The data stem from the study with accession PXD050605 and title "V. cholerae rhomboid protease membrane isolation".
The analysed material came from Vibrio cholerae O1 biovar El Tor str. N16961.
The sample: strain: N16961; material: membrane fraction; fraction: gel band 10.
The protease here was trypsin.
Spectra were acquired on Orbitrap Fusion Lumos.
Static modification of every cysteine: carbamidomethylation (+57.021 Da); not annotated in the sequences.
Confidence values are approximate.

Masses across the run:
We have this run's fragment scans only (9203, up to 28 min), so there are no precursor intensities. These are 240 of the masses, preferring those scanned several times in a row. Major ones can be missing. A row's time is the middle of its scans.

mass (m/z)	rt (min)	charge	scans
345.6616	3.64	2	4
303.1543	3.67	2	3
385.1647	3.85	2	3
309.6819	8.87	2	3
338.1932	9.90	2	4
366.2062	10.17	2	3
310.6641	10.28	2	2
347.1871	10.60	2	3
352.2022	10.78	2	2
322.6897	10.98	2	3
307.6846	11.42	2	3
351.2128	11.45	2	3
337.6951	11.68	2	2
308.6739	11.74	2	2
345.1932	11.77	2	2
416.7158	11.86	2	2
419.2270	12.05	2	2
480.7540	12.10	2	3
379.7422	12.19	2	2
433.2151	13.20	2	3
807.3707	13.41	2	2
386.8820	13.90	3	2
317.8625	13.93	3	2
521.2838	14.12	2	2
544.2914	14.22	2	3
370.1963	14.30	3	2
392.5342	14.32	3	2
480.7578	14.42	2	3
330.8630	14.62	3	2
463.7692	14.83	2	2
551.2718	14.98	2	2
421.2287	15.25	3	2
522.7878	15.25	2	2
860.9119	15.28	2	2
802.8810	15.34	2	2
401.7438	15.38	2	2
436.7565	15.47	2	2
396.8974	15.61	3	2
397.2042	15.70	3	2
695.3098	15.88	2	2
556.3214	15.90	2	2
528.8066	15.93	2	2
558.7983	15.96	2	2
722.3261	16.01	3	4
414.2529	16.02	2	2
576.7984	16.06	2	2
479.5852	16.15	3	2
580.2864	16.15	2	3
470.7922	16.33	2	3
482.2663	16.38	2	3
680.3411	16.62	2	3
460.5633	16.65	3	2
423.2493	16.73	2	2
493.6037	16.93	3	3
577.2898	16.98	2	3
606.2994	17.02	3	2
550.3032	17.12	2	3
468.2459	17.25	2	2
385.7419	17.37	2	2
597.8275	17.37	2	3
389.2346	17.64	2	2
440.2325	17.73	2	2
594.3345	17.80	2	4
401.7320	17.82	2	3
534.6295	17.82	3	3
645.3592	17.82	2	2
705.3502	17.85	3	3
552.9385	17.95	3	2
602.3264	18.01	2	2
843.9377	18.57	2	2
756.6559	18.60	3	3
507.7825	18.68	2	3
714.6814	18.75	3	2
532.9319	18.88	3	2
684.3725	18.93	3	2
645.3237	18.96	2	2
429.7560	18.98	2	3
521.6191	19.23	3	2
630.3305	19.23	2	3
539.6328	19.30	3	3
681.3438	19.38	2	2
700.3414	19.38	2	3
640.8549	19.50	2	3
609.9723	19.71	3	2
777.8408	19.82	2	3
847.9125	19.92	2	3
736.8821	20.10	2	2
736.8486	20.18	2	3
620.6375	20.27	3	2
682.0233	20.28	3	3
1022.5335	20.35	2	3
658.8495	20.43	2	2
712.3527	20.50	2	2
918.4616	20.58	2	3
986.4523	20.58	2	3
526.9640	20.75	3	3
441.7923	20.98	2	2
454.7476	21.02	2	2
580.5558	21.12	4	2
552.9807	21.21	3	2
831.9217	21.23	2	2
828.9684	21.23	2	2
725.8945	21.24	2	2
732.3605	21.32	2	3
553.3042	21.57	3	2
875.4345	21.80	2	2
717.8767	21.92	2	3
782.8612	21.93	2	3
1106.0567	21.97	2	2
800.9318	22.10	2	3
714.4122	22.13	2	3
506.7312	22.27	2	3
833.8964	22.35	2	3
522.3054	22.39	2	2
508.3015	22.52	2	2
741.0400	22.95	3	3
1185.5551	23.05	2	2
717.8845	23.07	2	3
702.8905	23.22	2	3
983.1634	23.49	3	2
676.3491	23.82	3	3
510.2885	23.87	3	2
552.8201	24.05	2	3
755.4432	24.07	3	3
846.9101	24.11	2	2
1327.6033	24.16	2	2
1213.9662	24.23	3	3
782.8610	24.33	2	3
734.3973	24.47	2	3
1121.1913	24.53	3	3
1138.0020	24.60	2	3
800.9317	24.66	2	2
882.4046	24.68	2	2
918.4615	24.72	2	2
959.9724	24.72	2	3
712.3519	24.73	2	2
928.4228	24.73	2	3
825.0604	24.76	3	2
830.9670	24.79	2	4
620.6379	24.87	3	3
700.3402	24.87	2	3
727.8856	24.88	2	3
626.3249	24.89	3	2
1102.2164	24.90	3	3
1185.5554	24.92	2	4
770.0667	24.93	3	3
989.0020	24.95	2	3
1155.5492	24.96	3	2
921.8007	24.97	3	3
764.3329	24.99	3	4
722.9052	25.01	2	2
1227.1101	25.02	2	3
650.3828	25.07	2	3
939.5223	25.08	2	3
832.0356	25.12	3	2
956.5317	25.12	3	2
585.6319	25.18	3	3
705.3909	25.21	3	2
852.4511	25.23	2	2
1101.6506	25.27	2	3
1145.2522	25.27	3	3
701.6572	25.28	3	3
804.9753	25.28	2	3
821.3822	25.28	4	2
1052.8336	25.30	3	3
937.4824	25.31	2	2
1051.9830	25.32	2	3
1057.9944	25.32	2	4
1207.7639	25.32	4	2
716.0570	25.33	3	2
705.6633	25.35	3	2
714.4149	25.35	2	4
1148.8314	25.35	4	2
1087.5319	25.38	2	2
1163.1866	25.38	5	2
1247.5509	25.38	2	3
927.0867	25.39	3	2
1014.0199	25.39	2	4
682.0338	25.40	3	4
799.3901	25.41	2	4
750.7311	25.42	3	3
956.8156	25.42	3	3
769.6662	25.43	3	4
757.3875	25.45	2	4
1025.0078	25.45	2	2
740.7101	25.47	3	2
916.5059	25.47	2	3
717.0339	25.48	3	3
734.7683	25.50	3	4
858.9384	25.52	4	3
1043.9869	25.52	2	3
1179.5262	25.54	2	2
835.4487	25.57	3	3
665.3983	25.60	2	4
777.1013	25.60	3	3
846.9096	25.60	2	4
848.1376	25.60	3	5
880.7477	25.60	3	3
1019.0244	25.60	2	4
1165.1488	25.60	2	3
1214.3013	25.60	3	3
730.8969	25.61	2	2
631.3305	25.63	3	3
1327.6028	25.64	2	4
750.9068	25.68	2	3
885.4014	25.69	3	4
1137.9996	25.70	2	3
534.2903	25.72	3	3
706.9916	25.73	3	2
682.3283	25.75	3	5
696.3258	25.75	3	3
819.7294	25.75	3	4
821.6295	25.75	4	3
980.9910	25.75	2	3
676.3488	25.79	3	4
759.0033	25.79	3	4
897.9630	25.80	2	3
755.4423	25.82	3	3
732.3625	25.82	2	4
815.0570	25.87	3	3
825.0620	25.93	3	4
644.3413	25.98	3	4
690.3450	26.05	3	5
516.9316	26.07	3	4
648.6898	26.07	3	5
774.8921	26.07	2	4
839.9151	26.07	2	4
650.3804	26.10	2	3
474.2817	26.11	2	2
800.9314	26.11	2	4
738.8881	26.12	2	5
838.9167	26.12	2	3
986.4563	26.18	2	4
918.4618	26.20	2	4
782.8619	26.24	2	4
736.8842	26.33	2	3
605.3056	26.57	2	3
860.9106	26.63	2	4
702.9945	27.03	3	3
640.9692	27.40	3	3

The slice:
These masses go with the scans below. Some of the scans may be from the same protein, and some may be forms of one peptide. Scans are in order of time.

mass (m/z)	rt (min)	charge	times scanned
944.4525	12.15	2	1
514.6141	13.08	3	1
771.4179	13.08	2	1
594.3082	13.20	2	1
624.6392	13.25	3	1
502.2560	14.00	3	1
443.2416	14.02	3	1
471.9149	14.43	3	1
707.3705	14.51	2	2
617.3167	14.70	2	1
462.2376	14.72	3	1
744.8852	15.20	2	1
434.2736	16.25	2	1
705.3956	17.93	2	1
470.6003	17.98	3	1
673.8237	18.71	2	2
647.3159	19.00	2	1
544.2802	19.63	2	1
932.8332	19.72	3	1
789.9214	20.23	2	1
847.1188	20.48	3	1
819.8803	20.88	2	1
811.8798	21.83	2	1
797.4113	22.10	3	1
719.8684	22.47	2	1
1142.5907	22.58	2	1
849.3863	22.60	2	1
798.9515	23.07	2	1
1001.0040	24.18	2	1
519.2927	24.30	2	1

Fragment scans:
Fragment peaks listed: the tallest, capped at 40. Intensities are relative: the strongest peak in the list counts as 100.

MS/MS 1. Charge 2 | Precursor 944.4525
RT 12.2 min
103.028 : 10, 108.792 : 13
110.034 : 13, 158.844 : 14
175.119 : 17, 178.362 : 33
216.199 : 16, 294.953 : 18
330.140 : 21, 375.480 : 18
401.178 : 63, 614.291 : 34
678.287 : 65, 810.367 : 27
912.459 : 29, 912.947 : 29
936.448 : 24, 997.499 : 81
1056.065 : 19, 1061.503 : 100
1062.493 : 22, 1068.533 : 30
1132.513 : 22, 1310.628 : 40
Peptide: SNQAINQAPSAKPSGM[+15.9949]DR 90%
Protein: Aminobenzoyl-glutamate transport protein (VC_0863, Q9KTN8)
Labelled peaks: 175.119 (y1) | 678.287 (y6) | 1061.503 (y10) | 330.140 (b3) | 401.178 (b4) | 614.291 (y6-CH4SO) | 997.499 (y10-CH4SO) | 810.367 (b8-NH3) | 912.459 (parent-CH4SO++)

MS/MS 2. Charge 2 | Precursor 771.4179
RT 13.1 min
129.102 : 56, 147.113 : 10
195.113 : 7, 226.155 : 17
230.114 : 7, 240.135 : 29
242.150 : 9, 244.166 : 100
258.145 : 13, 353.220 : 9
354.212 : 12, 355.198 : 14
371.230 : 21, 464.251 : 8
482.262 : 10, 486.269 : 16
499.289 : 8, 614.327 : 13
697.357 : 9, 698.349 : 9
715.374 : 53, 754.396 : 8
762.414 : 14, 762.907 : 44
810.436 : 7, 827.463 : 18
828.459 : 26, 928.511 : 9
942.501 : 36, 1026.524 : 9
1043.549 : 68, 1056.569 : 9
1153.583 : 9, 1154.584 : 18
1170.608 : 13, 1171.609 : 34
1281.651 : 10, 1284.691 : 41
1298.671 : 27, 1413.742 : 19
Peptide: KELQTNITQNQPK 99%
Protein: Chemotaxis protein CheX (VC_1197, Q9KSQ9)
Labelled peaks: 147.113 (y1) | 244.166 (y2) | 486.269 (y4) | 614.327 (y5) | 715.374 (y6) | 828.459 (y7) | 942.501 (y8) | 1043.549 (y9) | 1171.609 (y10) | 1284.691 (y11) | 1413.742 (y12) | 258.145 (b2) | 371.230 (b3) | 499.289 (b4) | 827.463 (b7) | 928.511 (b8) | 1056.569 (b9) | 1170.608 (b10) | 1298.671 (b11) | 129.102 (y1-H2O) | 226.155 (y2-H2O) | 354.212 (y3-H2O) | 355.198 (y3-NH3) | 698.349 (y6-NH3) | 1026.524 (y9-NH3) | 1154.584 (y10-NH3) | 240.135 (b2-H2O) | 353.220 (b3-H2O) | 482.262 (b4-NH3) | 697.357 (b6-NH3) | 810.436 (b7-NH3) | 1153.583 (b10-NH3) | 1281.651 (b11-NH3) | 762.414 (parent-H2O++) | 762.907 (parent-NH3++) | 230.114 (internal QT) | 242.150 (internal LQ)

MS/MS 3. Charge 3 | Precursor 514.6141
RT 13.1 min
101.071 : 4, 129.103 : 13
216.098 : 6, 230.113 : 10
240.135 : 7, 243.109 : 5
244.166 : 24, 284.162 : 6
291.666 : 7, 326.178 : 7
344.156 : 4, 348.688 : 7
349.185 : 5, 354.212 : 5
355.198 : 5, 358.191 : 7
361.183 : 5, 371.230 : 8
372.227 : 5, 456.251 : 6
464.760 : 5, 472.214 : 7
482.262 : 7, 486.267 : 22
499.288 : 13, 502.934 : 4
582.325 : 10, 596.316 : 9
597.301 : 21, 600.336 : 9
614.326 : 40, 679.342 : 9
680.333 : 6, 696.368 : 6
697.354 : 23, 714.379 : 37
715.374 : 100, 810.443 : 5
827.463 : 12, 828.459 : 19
Same neutral mass as scan 2, in a different charge state and at about the same time. Recurring here: that scan's b3, b4, b7, y2, y4, y5, y6 and y7.
Peptide: KELQTNITQNQPK 99%
Protein: Chemotaxis protein CheX (VC_1197, Q9KSQ9)
Labelled peaks: 244.166 (y2) | 372.227 (y3) | 486.267 (y4) | 614.326 (y5) | 715.374 (y6) | 358.191 (y6++) | 828.459 (y7) | 371.230 (b3) | 499.288 (b4) | 600.336 (b5) | 714.379 (b6) | 827.463 (b7) | 464.760 (b8++) | 129.103 (y1-H2O) | 354.212 (y3-H2O) | 355.198 (y3-NH3) | 597.301 (y5-NH3) | 240.135 (b2-H2O) | 482.262 (b4-NH3) | 582.325 (b5-H2O) | 291.666 (b5-H2O++) | 696.368 (b6-H2O) | 697.354 (b6-NH3) | 348.688 (b6-H2O++) | 810.443 (b7-NH3) | 216.098 (internal TN) | 230.113 (internal QT) | 243.109 (internal QN) | 344.156 (internal QTN) | 472.214 (internal TQNQ) | 101.071 (immonium Q)

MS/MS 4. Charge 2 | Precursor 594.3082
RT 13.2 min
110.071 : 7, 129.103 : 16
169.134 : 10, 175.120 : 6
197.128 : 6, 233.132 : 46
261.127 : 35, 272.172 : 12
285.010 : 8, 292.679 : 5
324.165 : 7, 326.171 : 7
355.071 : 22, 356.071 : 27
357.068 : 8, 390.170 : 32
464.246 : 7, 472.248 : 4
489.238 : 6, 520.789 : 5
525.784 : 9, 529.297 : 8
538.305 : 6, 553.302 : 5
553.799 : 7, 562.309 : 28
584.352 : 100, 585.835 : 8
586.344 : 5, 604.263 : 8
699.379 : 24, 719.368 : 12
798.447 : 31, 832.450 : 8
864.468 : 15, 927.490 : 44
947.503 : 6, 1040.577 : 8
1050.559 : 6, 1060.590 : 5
Peptide: M[+15.9949]LEVDPSKPR 99%
Protein: DNA-binding dual transcriptional regulator OmpR (VC_2714, Q9KNL8)
Labelled peaks: 175.120 (y1) | 272.172 (y2) | 584.352 (y5) | 292.679 (y5++) | 699.379 (y6) | 798.447 (y7) | 927.490 (y8) | 464.246 (y8++) | 1040.577 (y9) | 520.789 (y9++) | 261.127 (b2) | 390.170 (b3) | 489.238 (b4) | 604.263 (b5) | 197.128 (b2-CH4SO) | 326.171 (b3-CH4SO) | 233.132 (a2) | 562.309 (parent-CH4SO++)

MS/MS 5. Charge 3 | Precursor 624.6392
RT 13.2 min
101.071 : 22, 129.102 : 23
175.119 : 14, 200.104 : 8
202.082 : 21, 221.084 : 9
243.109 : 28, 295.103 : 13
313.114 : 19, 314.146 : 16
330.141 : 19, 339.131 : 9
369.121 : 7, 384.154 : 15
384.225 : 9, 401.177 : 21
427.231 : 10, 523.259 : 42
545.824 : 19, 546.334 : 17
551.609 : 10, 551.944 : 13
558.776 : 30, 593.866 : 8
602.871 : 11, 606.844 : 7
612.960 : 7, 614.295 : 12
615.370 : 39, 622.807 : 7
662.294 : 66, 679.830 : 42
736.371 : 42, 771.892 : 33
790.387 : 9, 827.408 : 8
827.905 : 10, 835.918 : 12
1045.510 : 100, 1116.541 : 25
Relative to scan 1, the neutral mass is about 15.99 Da lighter. Shared peaks include that scan's b3, b4 and y1. Shifted by that mass: scan 1's y6 to 662.294, y10 to 1045.510.
Peptide: SNQAINQAPSAKPSGMDR 99%
Protein: Aminobenzoyl-glutamate transport protein (VC_0863, Q9KTN8)
Labelled peaks: 175.119 (y1) | 662.294 (y6) | 790.387 (y7) | 1045.510 (y10) | 523.259 (y10++) | 1116.541 (y11) | 558.776 (y11++) | 622.807 (y12++) | 679.830 (y13++) | 736.371 (y14++) | 771.892 (y15++) | 835.918 (y16++) | 202.082 (b2) | 330.141 (b3) | 401.177 (b4) | 827.408 (b8) | 614.295 (y12-NH3++) | 313.114 (b3-NH3) | 384.154 (b4-NH3) | 200.104 (internal QA) | 243.109 (internal NQ) | 314.146 (internal NQA) | 384.225 (internal PSAK) | 427.231 (internal NQAI) | 101.071 (immonium Q)

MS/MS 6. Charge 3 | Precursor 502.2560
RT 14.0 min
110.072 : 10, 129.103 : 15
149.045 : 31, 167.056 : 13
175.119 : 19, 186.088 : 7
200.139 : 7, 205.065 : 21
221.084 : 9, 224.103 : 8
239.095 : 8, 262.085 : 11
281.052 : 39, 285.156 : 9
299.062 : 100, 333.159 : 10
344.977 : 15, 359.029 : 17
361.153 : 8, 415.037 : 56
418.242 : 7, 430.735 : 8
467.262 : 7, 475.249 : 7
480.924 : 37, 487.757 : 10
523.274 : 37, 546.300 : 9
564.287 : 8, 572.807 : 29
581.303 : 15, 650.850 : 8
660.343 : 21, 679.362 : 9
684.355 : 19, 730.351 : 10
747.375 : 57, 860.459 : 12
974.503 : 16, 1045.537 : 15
Peptide: M[+15.9949]GGVVANISNQKDR 99%
Protein: Outer membrane lipoprotein Slp, putative (VC_1987, Q9KQL1)
Labelled peaks: 175.119 (y1) | 418.242 (y3) | 546.300 (y4) | 660.343 (y5) | 747.375 (y6) | 860.459 (y7) | 430.735 (y7++) | 974.503 (y8) | 487.757 (y8++) | 1045.537 (y9) | 523.274 (y9++) | 572.807 (y10++) | 650.850 (y12++) | 679.362 (y13++) | 205.065 (b2) | 262.085 (b3) | 361.153 (b4) | 730.351 (y6-NH3) | 467.262 (b6-CH4SO) | 581.303 (b7-CH4SO) | 333.159 (a4) | 480.924 (parent-CH4SO+++) | 186.088 (internal AN) | 285.156 (internal VAN)

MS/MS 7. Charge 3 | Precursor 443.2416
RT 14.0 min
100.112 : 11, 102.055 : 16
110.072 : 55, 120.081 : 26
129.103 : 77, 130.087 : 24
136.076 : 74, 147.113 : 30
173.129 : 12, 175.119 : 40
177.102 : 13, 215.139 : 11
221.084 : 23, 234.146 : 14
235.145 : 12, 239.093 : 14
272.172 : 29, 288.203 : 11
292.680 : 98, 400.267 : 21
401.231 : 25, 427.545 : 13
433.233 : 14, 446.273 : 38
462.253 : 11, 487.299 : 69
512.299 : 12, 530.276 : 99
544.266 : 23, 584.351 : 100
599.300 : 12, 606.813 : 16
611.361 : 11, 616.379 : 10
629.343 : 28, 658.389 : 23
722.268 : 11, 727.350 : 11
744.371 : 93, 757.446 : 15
Compared with scan 4, the neutral mass is about 140.10 Da heavier. Shared peaks include that scan's y1, y2, y5 and y5++. Moved by the same mass: that scan's b2 to 401.231 (b3 here), b3 to 530.276 (b4 here), b4 to 629.343 (b5 here), b5 to 744.371 (b6 here).
Peptide: RMLEVDPSKPR 99%
Protein: DNA-binding dual transcriptional regulator OmpR (VC_2714, Q9KNL8)
Labelled peaks: 175.119 (y1) | 272.172 (y2) | 400.267 (y3) | 487.299 (y4) | 584.351 (y5) | 292.680 (y5++) | 401.231 (b3) | 530.276 (b4) | 629.343 (b5) | 744.371 (b6) | 235.145 (y4-H2O++) | 727.350 (b6-NH3) | 102.055 (immonium E)

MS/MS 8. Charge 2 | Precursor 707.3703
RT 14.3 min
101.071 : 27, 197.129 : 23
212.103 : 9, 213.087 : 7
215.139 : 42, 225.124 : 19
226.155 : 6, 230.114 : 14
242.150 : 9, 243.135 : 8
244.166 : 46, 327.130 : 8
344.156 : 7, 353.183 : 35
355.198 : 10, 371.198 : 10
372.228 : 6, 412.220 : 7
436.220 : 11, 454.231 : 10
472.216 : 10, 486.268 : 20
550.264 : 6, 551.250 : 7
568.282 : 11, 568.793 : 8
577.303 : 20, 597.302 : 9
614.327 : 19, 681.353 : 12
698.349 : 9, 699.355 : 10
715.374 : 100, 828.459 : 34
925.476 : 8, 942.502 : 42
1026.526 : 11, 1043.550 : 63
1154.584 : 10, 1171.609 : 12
Against scan 3, the neutral mass is about 128.09 Da lighter. Shared peaks include scan 3's y2, y3, y4, y5, y6 and y7. Moved by the same mass: scan 3's b3 to 243.135 (b2 here).
Peptide: ELQTNITQNQPK 99%
Protein: Chemotaxis protein CheX (VC_1197, Q9KSQ9)
Labelled peaks: 244.166 (y2) | 372.228 (y3) | 486.268 (y4) | 614.327 (y5) | 715.374 (y6) | 828.459 (y7) | 942.502 (y8) | 1043.550 (y9) | 1171.609 (y10) | 243.135 (b2) | 226.155 (y2-H2O) | 355.198 (y3-NH3) | 597.302 (y5-NH3) | 698.349 (y6-NH3) | 925.476 (y8-NH3) | 1026.526 (y9-NH3) | 1154.584 (y10-NH3) | 577.303 (y10-H2O++) | 225.124 (b2-H2O) | 353.183 (b3-H2O) | 454.231 (b4-H2O) | 681.353 (b6-H2O) | 215.139 (a2) | 212.103 (internal QT-H2O) | 230.114 (internal QT) | 242.150 (internal LQ) | 344.156 (internal QTN) | 472.216 (internal TQNQ) | 101.071 (immonium Q)

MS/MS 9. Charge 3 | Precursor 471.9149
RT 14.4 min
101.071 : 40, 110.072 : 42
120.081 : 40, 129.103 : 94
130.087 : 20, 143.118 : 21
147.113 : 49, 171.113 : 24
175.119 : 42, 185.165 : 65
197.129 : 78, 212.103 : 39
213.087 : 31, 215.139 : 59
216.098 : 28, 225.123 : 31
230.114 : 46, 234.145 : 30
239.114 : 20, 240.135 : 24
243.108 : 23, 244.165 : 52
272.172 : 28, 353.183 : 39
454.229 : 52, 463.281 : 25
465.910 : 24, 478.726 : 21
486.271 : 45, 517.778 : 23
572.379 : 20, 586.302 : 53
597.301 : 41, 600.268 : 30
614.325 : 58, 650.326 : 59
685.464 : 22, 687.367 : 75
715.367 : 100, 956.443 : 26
The same neutral mass as scan 8, in a different charge state and at about the same time. Recurring here: scan 8's y2, y4, y5 and y6.
Peptide: ELQTNITQNQPK 99%
Protein: Chemotaxis protein CheX (VC_1197, Q9KSQ9)
Labelled peaks: 147.113 (y1) | 244.165 (y2) | 486.271 (y4) | 614.325 (y5) | 715.367 (y6) | 586.302 (y10++) | 129.103 (y1-H2O) | 130.087 (y1-NH3) | 597.301 (y5-NH3) | 225.123 (b2-H2O) | 353.183 (b3-H2O) | 454.229 (b4-H2O) | 215.139 (a2) | 465.910 (parent-H2O+++) | 101.071 (immonium Q)

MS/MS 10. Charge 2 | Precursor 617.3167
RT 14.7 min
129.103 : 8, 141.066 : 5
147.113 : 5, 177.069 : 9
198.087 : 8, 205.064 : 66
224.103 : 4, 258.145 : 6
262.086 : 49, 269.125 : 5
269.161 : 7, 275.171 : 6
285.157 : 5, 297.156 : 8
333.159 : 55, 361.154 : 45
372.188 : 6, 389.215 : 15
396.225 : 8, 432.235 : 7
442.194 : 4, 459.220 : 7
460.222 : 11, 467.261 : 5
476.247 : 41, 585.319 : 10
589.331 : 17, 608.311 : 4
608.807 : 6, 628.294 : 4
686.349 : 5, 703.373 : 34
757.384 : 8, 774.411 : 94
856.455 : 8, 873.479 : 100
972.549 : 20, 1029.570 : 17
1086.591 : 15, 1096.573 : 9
Compared with scan 6, this peptide measures about 271.13 Da lighter. Recurring here: that scan's b2, b3 and b4. Shifted by that mass: that scan's y3 to 147.113 (y1 here), y4 to 275.171 (y2 here), y5 to 389.215 (y3 here), y6 to 476.247 (y4 here), y7 to 589.331 (y5 here).
Peptide: M[+15.9949]GGVVANISNQK 99%
Protein: Outer membrane lipoprotein Slp, putative (VC_1987, Q9KQL1)
Labelled peaks: 147.113 (y1) | 275.171 (y2) | 389.215 (y3) | 476.247 (y4) | 589.331 (y5) | 703.373 (y6) | 774.411 (y7) | 873.479 (y8) | 972.549 (y9) | 1029.570 (y10) | 1086.591 (y11) | 205.064 (b2) | 262.086 (b3) | 361.154 (b4) | 460.222 (b5) | 129.103 (y1-H2O) | 258.145 (y2-NH3) | 372.188 (y3-NH3) | 459.220 (y4-NH3) | 686.349 (y6-NH3) | 757.384 (y7-NH3) | 856.455 (y8-NH3) | 141.066 (b2-CH4SO) | 198.087 (b3-CH4SO) | 297.156 (b4-CH4SO) | 396.225 (b5-CH4SO) | 467.261 (b6-CH4SO) | 177.069 (a2) | 333.159 (a4) | 585.319 (parent-CH4SO++) | 608.311 (parent-H2O++) | 608.807 (parent-NH3++) | 285.157 (internal VAN)

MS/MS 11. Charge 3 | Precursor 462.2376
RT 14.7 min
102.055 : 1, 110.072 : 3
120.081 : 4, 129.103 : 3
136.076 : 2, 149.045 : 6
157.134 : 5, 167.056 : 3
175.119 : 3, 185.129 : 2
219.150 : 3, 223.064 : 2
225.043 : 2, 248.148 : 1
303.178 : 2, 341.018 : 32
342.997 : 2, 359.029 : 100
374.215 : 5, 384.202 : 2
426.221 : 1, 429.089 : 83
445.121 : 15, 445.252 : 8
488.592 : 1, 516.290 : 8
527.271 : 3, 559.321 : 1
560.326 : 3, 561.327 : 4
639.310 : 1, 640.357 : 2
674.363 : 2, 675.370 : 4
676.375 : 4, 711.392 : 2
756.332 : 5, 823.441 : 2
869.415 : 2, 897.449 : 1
Peptide: FVHGEEGLAAAQR 90%
Protein: Tyrosine--tRNA ligase 1 (tyrS1, Q9KUQ0)
Labelled peaks: 175.119 (y1) | 303.178 (y2) | 374.215 (y3) | 445.252 (y4) | 516.290 (y5) | 384.202 (b3) | 756.332 (b7) | 869.415 (b8) | 219.150 (a2) | 102.055 (immonium E) | 110.072 (immonium H) | 120.081 (immonium F)

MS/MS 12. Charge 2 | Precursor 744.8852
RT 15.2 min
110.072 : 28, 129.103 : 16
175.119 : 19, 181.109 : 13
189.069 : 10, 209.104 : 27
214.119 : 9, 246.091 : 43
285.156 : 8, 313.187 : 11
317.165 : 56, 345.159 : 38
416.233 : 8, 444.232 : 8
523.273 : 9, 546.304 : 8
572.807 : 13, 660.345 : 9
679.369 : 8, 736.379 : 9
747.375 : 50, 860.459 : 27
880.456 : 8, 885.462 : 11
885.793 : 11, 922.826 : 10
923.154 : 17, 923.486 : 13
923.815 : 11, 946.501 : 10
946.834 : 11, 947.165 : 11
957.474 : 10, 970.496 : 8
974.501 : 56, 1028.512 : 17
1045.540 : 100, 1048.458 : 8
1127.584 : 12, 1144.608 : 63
Relative to scan 6, this peptide measures about 15.99 Da lighter. Recurring here: that scan's y5, y6, y7, y8, y9, y9++, y10++ and y13++. Moved by the same mass: scan 6's b2 to 189.069, b3 to 246.091, b4 to 345.159.
Peptide: MGGVVANISNQKDR 99%
Protein: Outer membrane lipoprotein Slp, putative (VC_1987, Q9KQL1)
Labelled peaks: 175.119 (y1) | 546.304 (y4) | 660.345 (y5) | 747.375 (y6) | 860.459 (y7) | 974.501 (y8) | 1045.540 (y9) | 523.273 (y9++) | 1144.608 (y10) | 572.807 (y10++) | 679.369 (y13++) | 189.069 (b2) | 246.091 (b3) | 345.159 (b4) | 444.232 (b5) | 957.474 (y8-NH3) | 1028.512 (y9-NH3) | 1127.584 (y10-NH3) | 317.165 (a4) | 416.233 (a5) | 214.119 (internal GGV) | 285.156 (internal VAN) | 313.187 (internal GGVV)

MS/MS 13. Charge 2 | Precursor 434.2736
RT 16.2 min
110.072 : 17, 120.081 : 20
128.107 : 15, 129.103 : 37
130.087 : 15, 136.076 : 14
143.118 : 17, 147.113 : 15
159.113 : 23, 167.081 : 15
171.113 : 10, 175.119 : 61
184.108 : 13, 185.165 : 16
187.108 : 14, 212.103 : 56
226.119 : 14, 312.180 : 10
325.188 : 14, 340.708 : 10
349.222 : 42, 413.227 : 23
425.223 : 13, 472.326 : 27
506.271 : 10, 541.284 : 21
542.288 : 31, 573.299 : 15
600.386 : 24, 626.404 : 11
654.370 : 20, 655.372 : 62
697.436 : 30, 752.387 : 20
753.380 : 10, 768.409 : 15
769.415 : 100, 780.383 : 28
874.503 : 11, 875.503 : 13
Peptide: VAPQALIR 99%
Protein: Arabinose 5-phosphate isomerase (VC_2523, Q9KP53)
Labelled peaks: 175.119 (y1) | 472.326 (y4) | 600.386 (y5) | 697.436 (y6) | 349.222 (y6++) | 171.113 (b2) | 340.708 (y6-NH3++) | 143.118 (a2)

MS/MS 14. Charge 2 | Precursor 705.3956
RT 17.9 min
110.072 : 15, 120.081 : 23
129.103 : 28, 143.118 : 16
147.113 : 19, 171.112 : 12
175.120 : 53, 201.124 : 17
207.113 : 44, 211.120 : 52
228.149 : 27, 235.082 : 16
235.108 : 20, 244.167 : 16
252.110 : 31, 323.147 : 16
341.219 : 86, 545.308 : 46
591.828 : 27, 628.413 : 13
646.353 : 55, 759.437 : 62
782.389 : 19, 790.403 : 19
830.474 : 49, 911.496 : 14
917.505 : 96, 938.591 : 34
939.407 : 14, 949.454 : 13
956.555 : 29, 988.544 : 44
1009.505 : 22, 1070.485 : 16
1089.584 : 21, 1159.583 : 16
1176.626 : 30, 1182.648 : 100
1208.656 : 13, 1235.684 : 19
Peptide: ARPEAQEINILR 90%
Protein: tRNA (cytidine/uridine-2'-O-)-methyltransferase TrmJ (trmJ, Q9KTY4)
Labelled peaks: 175.120 (y1) | 628.413 (y5) | 956.555 (y8) | 1182.648 (y10) | 591.828 (y10++) | 228.149 (b2) | 782.389 (b7) | 1009.505 (b9) | 1235.684 (b11) | 211.120 (b2-NH3) | 341.219 (internal INI)

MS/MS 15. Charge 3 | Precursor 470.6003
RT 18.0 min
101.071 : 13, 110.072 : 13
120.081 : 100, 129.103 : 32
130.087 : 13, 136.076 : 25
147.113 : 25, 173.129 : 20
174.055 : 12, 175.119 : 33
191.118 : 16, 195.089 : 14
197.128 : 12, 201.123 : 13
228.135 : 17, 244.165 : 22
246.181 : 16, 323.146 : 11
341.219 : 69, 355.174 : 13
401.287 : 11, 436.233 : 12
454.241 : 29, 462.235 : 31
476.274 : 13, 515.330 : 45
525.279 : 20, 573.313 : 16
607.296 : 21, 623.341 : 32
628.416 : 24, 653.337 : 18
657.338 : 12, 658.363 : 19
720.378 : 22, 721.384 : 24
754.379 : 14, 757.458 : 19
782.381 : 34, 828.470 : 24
The same neutral mass as scan 14, in a different charge state and at about the same time. Recurring here: that scan's b7, y1 and y5.
Peptide: ARPEAQEINILR 99%
Protein: tRNA (cytidine/uridine-2'-O-)-methyltransferase TrmJ (trmJ, Q9KTY4)
Labelled peaks: 175.119 (y1) | 401.287 (y3) | 515.330 (y4) | 628.416 (y5) | 757.458 (y6) | 454.241 (b4) | 525.279 (b5) | 653.337 (b6) | 782.381 (b7) | 436.233 (b4-H2O) | 101.071 (immonium Q)
Another precursor seems to contribute: NHALNGFNAMPPK, 3+, precursor 470.90. Ions: 147.113 (y1) | 244.165 (y2) | 323.146 (b3) | 341.219 (y3) | 607.296 (b6) | 657.338 (y6)

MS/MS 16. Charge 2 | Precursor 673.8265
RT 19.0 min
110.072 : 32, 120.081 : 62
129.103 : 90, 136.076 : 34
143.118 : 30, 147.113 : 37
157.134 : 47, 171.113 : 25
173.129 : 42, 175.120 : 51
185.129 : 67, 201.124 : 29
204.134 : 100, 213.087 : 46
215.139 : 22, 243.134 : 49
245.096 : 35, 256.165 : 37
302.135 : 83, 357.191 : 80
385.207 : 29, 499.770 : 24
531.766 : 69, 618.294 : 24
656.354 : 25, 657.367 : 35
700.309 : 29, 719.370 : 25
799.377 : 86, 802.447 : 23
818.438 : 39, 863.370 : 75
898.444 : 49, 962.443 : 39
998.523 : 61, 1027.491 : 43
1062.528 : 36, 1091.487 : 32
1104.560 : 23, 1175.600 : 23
Peptide: AALEVYTNYM[+15.9949]R 98%
Protein: Chemotaxis protein CheX (VC_1197, Q9KSQ9)
Labelled peaks: 175.120 (y1) | 700.309 (y5) | 863.370 (y6) | 962.443 (y7) | 1091.487 (y8) | 256.165 (b3) | 385.207 (b4) | 799.377 (y6-CH4SO) | 898.444 (y7-CH4SO) | 1027.491 (y8-CH4SO) | 136.076 (immonium Y)

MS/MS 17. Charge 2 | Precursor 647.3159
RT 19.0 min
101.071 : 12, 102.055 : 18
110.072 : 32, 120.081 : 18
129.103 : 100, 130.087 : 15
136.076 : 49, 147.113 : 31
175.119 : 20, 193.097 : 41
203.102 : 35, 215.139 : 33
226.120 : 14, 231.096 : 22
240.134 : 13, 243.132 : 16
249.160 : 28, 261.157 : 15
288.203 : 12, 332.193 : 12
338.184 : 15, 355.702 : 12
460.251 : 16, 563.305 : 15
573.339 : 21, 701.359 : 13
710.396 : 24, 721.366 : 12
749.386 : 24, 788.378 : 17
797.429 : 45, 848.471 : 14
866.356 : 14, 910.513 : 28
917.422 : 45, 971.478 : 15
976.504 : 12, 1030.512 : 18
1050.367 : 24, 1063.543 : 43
Peptide: TESGAVWLESSK 90%
Protein: Tyrosine--tRNA ligase 1 (tyrS1, Q9KUQ0)
Labelled peaks: 147.113 (y1) | 563.305 (y5) | 749.386 (y6) | 460.251 (y8++) | 976.504 (y9) | 1063.543 (y10) | 231.096 (b2) | 129.103 (y1-H2O) | 130.087 (y1-NH3) | 203.102 (a2) | 102.055 (immonium E)

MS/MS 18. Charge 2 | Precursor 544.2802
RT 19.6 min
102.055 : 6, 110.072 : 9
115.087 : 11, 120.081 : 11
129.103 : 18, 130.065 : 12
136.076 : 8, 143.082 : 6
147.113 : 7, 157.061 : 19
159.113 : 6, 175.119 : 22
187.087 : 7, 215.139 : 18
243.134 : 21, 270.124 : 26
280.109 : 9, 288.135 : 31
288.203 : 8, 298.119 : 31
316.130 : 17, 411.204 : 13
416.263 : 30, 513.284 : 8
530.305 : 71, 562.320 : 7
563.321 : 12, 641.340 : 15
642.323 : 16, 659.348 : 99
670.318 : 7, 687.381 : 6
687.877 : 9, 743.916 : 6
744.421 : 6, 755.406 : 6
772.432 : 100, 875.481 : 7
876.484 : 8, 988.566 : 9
Peptide: EWLENGAIR 99%
Protein: Tyrosine--tRNA ligase 1 (tyrS1, Q9KUQ0)
Labelled peaks: 175.119 (y1) | 288.203 (y2) | 416.263 (y4) | 530.305 (y5) | 659.348 (y6) | 772.432 (y7) | 316.130 (b2) | 513.284 (y5-NH3) | 641.340 (y6-H2O) | 642.323 (y6-NH3) | 755.406 (y7-NH3) | 298.119 (b2-H2O) | 411.204 (b3-H2O) | 102.055 (a1) | 288.135 (a2) | 215.139 (internal LE-CO) | 243.134 (internal LE)

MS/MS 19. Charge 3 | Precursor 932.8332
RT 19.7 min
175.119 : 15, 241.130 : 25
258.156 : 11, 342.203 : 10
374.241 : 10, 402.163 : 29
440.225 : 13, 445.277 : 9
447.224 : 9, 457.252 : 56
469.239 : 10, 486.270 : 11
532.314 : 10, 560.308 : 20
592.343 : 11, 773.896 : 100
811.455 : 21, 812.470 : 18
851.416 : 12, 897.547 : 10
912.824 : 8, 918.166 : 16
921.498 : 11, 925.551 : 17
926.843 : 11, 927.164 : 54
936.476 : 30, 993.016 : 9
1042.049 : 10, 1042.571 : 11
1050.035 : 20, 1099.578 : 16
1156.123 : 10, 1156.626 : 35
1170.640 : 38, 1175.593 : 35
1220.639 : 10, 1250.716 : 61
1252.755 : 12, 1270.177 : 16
Peptide: TRVELVNLPIDSAGRPNIHQEPQGR 99%
Protein: Outer membrane lipoprotein Slp, putative (VC_1987, Q9KQL1)
Labelled peaks: 175.119 (y1) | 457.252 (y4) | 851.416 (y7) | 1175.593 (y10) | 773.896 (y14++) | 936.476 (y17++) | 993.016 (y18++) | 1050.035 (y19++) | 1099.578 (y20++) | 1156.123 (y21++) | 1220.639 (y22++) | 1270.177 (y23++) | 258.156 (b2) | 486.270 (b4) | 812.470 (b7) | 925.551 (b8) | 1250.716 (b11) | 811.455 (b15++) | 1170.640 (b21++) | 440.225 (y4-NH3) | 241.130 (b2-NH3) | 469.239 (b4-NH3) | 897.547 (a8) | 926.843 (parent-H2O+++) | 927.164 (parent-NH3+++) | 342.203 (internal VEL)

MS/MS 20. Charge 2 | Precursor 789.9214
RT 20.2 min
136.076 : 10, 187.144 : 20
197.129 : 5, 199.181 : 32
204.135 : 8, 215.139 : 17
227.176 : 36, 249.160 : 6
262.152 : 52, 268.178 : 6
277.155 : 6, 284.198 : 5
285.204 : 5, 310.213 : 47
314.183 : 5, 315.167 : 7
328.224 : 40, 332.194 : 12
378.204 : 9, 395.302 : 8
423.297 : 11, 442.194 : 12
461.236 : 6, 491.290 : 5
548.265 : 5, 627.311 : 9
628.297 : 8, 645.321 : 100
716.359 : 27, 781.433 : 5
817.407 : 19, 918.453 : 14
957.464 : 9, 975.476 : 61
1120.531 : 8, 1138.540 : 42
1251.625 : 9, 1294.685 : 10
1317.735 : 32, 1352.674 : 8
Peptide: LLTLYGTTAPSEQGK 99%
Protein: Outer membrane lipoprotein Slp, putative (VC_1987, Q9KQL1)
Labelled peaks: 204.135 (y2) | 332.194 (y3) | 461.236 (y4) | 548.265 (y5) | 645.321 (y6) | 716.359 (y7) | 817.407 (y8) | 918.453 (y9) | 975.476 (y10) | 1138.540 (y11) | 1251.625 (y12) | 1352.674 (y13) | 227.176 (b2) | 328.224 (b3) | 314.183 (y3-H2O) | 315.167 (y3-NH3) | 627.311 (y6-H2O) | 628.297 (y6-NH3) | 957.464 (y10-H2O) | 1120.531 (y11-H2O) | 310.213 (b3-H2O) | 423.297 (b4-H2O) | 199.181 (a2) | 187.144 (internal LT-CO) | 197.129 (internal LT-H2O) | 215.139 (internal LT) | 249.160 (internal LY-CO) | 277.155 (internal LY) | 378.204 (internal TLY) | 442.194 (internal PSEQ) | 491.290 (internal LTLY) | 136.076 (immonium Y)

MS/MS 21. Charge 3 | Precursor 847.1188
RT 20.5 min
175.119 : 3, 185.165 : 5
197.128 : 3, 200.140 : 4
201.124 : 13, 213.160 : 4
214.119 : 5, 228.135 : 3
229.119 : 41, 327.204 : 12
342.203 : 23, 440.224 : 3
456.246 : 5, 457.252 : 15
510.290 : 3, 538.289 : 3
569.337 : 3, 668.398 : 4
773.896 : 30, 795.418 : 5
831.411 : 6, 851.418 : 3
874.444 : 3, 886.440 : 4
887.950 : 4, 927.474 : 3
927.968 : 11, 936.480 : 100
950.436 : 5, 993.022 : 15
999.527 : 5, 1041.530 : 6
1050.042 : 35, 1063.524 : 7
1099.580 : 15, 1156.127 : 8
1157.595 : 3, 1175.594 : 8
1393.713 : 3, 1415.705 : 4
Relative to scan 19, the neutral mass is about 257.14 Da lighter. Recurring here: that scan's y7, y10, y14++, y17++, y18++, y19++, y20++ and y21++. Moved by the same mass: scan 19's b8 to 668.398 (b6 here).
Peptide: VELVNLPIDSAGRPNIHQEPQGR 99%
Protein: Outer membrane lipoprotein Slp, putative (VC_1987, Q9KQL1)
Labelled peaks: 175.119 (y1) | 457.252 (y4) | 851.418 (y7) | 1175.594 (y10) | 773.896 (y14++) | 831.411 (y15++) | 887.950 (y16++) | 936.480 (y17++) | 993.022 (y18++) | 1050.042 (y19++) | 1099.580 (y20++) | 1156.127 (y21++) | 229.119 (b2) | 342.203 (b3) | 668.398 (b6) | 440.224 (y4-NH3) | 927.474 (y17-H2O++) | 927.968 (y17-NH3++) | 1041.530 (y19-NH3++) | 538.289 (b5-NH3) | 201.124 (a2) | 185.165 (internal LV-CO) | 200.140 (internal NL-CO) | 213.160 (internal LV) | 214.119 (internal VN) | 228.135 (internal NL) | 327.204 (internal LVN) | 456.246 (internal ELVN)

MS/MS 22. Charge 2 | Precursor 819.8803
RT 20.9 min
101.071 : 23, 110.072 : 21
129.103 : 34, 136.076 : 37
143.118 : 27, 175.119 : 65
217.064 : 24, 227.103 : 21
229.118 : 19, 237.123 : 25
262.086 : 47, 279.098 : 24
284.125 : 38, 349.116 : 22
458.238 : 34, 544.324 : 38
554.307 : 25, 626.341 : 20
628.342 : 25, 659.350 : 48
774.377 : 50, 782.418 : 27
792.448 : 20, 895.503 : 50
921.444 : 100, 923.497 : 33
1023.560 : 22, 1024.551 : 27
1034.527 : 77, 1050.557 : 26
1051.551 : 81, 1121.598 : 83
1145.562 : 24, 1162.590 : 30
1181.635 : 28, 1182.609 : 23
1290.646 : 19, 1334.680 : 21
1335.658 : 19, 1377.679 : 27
Peptide: M[+15.9949]NSQQLFDDLQQR 99%
Protein: Tyrosine--tRNA ligase 1 (tyrS1, Q9KUQ0)
Labelled peaks: 175.119 (y1) | 544.324 (y4) | 659.350 (y5) | 774.377 (y6) | 921.444 (y7) | 1034.527 (y8) | 1162.590 (y9) | 1290.646 (y10) | 1377.679 (y11) | 262.086 (b2) | 349.116 (b3) | 1145.562 (y9-NH3) | 101.071 (immonium Q)

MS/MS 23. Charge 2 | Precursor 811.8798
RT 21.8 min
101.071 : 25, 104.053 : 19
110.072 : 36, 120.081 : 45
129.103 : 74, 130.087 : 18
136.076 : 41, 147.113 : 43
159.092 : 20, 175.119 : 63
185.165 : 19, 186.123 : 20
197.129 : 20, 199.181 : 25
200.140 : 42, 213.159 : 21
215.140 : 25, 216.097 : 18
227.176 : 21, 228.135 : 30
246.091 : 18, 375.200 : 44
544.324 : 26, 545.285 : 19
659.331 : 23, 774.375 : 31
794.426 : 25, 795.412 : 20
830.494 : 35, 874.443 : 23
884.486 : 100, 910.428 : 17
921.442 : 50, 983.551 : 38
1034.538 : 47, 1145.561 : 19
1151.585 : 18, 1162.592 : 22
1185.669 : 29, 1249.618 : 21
Against scan 22, the neutral mass is about 16.00 Da lighter. The peaks in common include that scan's y1, y4, y6, y7, y8 and y9. Moved by the same mass: that scan's b2 to 246.091.
Peptide: MNSQQLFDDLQQR 98%
Protein: Tyrosine--tRNA ligase 1 (tyrS1, Q9KUQ0)
Labelled peaks: 175.119 (y1) | 544.324 (y4) | 774.375 (y6) | 921.442 (y7) | 1034.538 (y8) | 1162.592 (y9) | 246.091 (b2) | 1145.561 (y9-NH3) | 101.071 (immonium Q) | 104.053 (immonium M) | 120.081 (immonium F)

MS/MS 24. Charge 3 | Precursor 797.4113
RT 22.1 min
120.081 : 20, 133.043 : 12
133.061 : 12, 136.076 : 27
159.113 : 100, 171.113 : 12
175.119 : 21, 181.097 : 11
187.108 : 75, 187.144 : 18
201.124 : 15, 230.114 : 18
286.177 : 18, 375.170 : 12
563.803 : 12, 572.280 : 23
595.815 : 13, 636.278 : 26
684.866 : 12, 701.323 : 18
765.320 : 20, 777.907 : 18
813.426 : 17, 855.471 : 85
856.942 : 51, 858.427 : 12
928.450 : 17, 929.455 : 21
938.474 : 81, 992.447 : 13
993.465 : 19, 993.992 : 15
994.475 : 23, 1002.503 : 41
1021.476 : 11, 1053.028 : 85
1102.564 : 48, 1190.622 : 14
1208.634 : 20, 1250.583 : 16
Peptide: SVVTQYSAWLERDPATQSPVR 99%
Protein: Outer membrane lipoprotein Slp, putative (VC_1987, Q9KQL1)
Labelled peaks: 175.119 (y1) | 855.471 (y8) | 563.803 (y10++) | 684.866 (y12++) | 777.907 (y13++) | 813.426 (y14++) | 856.942 (y15++) | 938.474 (y16++) | 1002.503 (y17++) | 1053.028 (y18++) | 1102.564 (y19++) | 187.108 (b2) | 286.177 (b3) | 993.992 (y17-NH3++) | 159.113 (a2) | 201.124 (internal VT) | 230.114 (internal TQ) | 136.076 (immonium Y)
Another precursor seems to contribute: TLCVVQEGFPTYGGLEGGAM[+15.9949]ER, 3+, precursor 796.37. Ions: 375.170 (b3) | 636.278 (y6) | 765.320 (y7) | 992.447 (y10)

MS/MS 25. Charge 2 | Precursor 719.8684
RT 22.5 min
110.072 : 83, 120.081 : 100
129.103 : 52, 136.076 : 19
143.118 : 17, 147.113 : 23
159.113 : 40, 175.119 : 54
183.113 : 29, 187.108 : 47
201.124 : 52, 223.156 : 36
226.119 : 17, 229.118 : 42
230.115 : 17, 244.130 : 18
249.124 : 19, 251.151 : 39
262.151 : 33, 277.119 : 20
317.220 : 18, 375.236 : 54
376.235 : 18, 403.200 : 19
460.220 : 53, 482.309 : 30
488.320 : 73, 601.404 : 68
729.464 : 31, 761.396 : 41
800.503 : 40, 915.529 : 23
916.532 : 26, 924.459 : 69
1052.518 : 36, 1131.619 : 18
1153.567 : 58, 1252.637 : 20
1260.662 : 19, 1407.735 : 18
Peptide: SVVTQYSAWLER 99%
Protein: Outer membrane lipoprotein Slp, putative (VC_1987, Q9KQL1)
Labelled peaks: 175.119 (y1) | 761.396 (y6) | 924.459 (y7) | 1052.518 (y8) | 1153.567 (y9) | 1252.637 (y10) | 187.108 (b2) | 159.113 (a2) | 136.076 (immonium Y)

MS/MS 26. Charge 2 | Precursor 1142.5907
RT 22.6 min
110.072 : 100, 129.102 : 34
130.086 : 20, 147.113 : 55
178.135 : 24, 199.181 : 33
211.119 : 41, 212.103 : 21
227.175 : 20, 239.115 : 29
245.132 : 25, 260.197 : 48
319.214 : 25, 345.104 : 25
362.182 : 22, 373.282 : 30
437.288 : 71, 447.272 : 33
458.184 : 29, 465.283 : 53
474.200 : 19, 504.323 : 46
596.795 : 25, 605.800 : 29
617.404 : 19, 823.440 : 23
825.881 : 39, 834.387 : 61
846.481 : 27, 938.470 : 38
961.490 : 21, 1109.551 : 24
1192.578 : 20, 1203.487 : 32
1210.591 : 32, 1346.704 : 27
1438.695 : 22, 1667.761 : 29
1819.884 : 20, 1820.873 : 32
Peptide: unidentified
Seems to contain ions of: IITHPNFNGNTLDNDIMLIK, 2+, precursor 1142.10. Ions: 147.113 (y1) | 227.175 (b2) | 260.197 (y2) | 373.282 (y3) | 465.283 (b4) | 504.323 (y4) | 617.404 (y5) | 846.481 (y7) | 1346.704 (y12)

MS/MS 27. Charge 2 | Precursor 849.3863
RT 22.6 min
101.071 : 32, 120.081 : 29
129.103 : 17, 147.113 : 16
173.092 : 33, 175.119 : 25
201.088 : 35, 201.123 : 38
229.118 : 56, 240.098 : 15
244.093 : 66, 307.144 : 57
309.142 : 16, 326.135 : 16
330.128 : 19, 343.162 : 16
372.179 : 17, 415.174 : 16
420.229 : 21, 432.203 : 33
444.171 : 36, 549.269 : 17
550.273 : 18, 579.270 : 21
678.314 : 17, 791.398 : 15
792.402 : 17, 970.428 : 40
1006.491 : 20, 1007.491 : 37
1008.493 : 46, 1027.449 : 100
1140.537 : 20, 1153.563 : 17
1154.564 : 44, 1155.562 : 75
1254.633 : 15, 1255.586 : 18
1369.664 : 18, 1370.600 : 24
Peptide: VEVDDIGPYMFPCR 99%
Protein: Outer membrane lipoprotein Slp, putative (VC_1987, Q9KQL1)
Labelled peaks: 175.119 (y1) | 432.203 (y3) | 579.270 (y4) | 970.428 (y7) | 1027.449 (y8) | 1140.537 (y9) | 1370.600 (y11) | 229.118 (b2) | 415.174 (y3-NH3) | 201.123 (a2) | 330.128 (internal VDD) | 120.081 (immonium F)

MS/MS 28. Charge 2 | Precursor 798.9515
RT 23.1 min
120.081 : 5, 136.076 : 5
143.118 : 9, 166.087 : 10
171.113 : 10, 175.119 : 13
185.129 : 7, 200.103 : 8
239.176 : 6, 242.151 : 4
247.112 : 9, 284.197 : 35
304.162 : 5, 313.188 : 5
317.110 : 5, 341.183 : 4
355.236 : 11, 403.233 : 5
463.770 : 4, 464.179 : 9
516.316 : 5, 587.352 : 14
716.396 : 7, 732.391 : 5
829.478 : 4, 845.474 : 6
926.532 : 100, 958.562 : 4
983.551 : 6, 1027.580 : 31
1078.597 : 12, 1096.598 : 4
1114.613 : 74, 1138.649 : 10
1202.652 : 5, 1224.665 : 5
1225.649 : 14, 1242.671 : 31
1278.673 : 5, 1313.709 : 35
Peptide: GLIAQSTPLEALVER 99%
Protein: Tyrosine--tRNA ligase 1 (tyrS1, Q9KUQ0)
Labelled peaks: 175.119 (y1) | 304.162 (y2) | 403.233 (y3) | 516.316 (y4) | 587.352 (y5) | 716.396 (y6) | 829.478 (y7) | 926.532 (y8) | 463.770 (y8++) | 1027.580 (y9) | 1114.613 (y10) | 1242.671 (y11) | 1313.709 (y12) | 171.113 (b2) | 284.197 (b3) | 355.236 (b4) | 1096.598 (y10-H2O) | 1224.665 (y11-H2O) | 1225.649 (y11-NH3) | 143.118 (a2) | 185.129 (internal IA) | 200.103 (internal AQ) | 313.188 (internal IAQ)

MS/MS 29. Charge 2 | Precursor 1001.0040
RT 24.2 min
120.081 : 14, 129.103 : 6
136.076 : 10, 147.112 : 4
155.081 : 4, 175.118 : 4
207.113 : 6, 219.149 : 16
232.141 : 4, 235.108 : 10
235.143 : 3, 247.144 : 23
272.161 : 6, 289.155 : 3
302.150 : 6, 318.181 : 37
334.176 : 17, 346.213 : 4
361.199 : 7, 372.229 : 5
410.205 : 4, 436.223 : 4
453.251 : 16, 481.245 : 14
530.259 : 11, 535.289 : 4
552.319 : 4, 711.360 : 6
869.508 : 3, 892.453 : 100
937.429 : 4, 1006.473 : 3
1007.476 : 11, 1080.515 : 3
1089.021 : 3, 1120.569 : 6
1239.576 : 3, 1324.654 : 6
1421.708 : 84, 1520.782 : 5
Peptide: FVAYVPGFLDPITYGEGR 90%
Protein: Outer membrane lipoprotein Slp, putative (VC_1987, Q9KQL1)
Labelled peaks: 175.118 (y1) | 232.141 (y2) | 892.453 (y8) | 1007.476 (y9) | 1120.569 (y10) | 1324.654 (y12) | 1421.708 (y13) | 711.360 (y13++) | 1520.782 (y14) | 247.144 (b2) | 318.181 (b3) | 481.245 (b4) | 219.149 (a2) | 453.251 (a4) | 155.081 (internal PG) | 207.113 (internal AY-CO) | 235.108 (internal AY) | 302.150 (internal PGF) | 334.176 (internal VAY) | 530.259 (internal PGFLD) | 120.081 (immonium F) | 136.076 (immonium Y)

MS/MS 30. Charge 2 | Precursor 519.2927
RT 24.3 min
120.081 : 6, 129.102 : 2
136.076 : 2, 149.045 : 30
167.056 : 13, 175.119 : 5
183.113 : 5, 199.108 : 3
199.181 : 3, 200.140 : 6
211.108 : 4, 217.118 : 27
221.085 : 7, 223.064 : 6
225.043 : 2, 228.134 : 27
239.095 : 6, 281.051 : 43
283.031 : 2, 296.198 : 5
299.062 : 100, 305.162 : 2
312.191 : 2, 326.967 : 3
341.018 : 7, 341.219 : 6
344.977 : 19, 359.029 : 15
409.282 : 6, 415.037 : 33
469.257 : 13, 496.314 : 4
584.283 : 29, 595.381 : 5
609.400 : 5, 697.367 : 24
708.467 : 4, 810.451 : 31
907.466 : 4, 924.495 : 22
Peptide: INLIDFFR 99%
Protein: Tyrosine--tRNA ligase 1 (tyrS1, Q9KUQ0)
Labelled peaks: 175.119 (y1) | 469.257 (y3) | 584.283 (y4) | 697.367 (y5) | 810.451 (y6) | 924.495 (y7) | 228.134 (b2) | 341.219 (b3) | 305.162 (y2-NH3) | 907.466 (y7-NH3) | 211.108 (b2-NH3) | 200.140 (a2) | 120.081 (immonium F)

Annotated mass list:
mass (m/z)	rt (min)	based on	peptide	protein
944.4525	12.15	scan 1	SNQAINQAPSAKPSGM[+15.9949]DR	Aminobenzoyl-glutamate transport protein (Q9KTN8)
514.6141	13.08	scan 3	KELQTNITQNQPK	Chemotaxis protein CheX (Q9KSQ9)
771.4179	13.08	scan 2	KELQTNITQNQPK	Chemotaxis protein CheX (Q9KSQ9)
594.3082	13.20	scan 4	M[+15.9949]LEVDPSKPR	DNA-binding dual transcriptional regulator OmpR (Q9KNL8)
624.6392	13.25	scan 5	SNQAINQAPSAKPSGMDR	Aminobenzoyl-glutamate transport protein (Q9KTN8)
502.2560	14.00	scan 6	M[+15.9949]GGVVANISNQKDR	Outer membrane lipoprotein Slp, putative (Q9KQL1)
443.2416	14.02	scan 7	RMLEVDPSKPR	DNA-binding dual transcriptional regulator OmpR (Q9KNL8)
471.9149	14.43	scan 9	ELQTNITQNQPK	Chemotaxis protein CheX (Q9KSQ9)
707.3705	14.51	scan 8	ELQTNITQNQPK	Chemotaxis protein CheX (Q9KSQ9)
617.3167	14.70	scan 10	M[+15.9949]GGVVANISNQK	Outer membrane lipoprotein Slp, putative (Q9KQL1)
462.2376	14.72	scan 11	FVHGEEGLAAAQR	tyrS1
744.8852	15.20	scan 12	MGGVVANISNQKDR	Outer membrane lipoprotein Slp, putative (Q9KQL1)
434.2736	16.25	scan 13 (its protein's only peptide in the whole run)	VAPQALIR	Arabinose 5-phosphate isomerase (Q9KP53) (rests on one peptide)
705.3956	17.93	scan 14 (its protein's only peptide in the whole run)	ARPEAQEINILR	trmJ (rests on one peptide)
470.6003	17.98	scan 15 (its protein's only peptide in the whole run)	ARPEAQEINILR	trmJ (rests on one peptide)
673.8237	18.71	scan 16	AALEVYTNYM[+15.9949]R	Chemotaxis protein CheX (Q9KSQ9)
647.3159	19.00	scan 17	TESGAVWLESSK	tyrS1
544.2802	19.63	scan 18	EWLENGAIR	tyrS1
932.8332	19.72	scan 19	TRVELVNLPIDSAGRPNIHQEPQGR	Outer membrane lipoprotein Slp, putative (Q9KQL1)
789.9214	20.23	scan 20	LLTLYGTTAPSEQGK	Outer membrane lipoprotein Slp, putative (Q9KQL1)
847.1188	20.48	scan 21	VELVNLPIDSAGRPNIHQEPQGR	Outer membrane lipoprotein Slp, putative (Q9KQL1)
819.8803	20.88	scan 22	M[+15.9949]NSQQLFDDLQQR	tyrS1
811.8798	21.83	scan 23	MNSQQLFDDLQQR	tyrS1
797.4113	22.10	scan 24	SVVTQYSAWLERDPATQSPVR	Outer membrane lipoprotein Slp, putative (Q9KQL1)
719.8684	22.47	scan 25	SVVTQYSAWLER	Outer membrane lipoprotein Slp, putative (Q9KQL1)
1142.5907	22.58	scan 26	unlabelled	-
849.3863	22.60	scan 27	VEVDDIGPYMFPCR	Outer membrane lipoprotein Slp, putative (Q9KQL1)
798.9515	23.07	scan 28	GLIAQSTPLEALVER	tyrS1
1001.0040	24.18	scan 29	FVAYVPGFLDPITYGEGR	Outer membrane lipoprotein Slp, putative (Q9KQL1)
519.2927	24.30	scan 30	INLIDFFR	tyrS1

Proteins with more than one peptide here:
- Scans 2, 3, 8, 9 and 16: 3 peptides of Chemotaxis protein CheX (VC_1197, Q9KSQ9). These scans cover residues 76-86 and 125-137 of its 231 residues.
- Scans 4 and 7: 2 peptides of DNA-binding dual transcriptional regulator OmpR (VC_2714, Q9KNL8). These scans cover residues 210-220 of its 240 residues.
- Scans 6, 10, 12, 19, 20, 21, 24, 25, 27 and 29: 9 peptides of Outer membrane lipoprotein Slp, putative (VC_1987, Q9KQL1). These scans cover residues 51-143 and 168-181 of its 202 residues.
- Scans 11, 17, 18, 22, 23, 28 and 30: 6 peptides of Tyrosine--tRNA ligase 1 (tyrS1, Q9KUQ0). These scans cover residues 1-28, 133-140, 239-250, 310-322 and 377-385 of its 426 residues.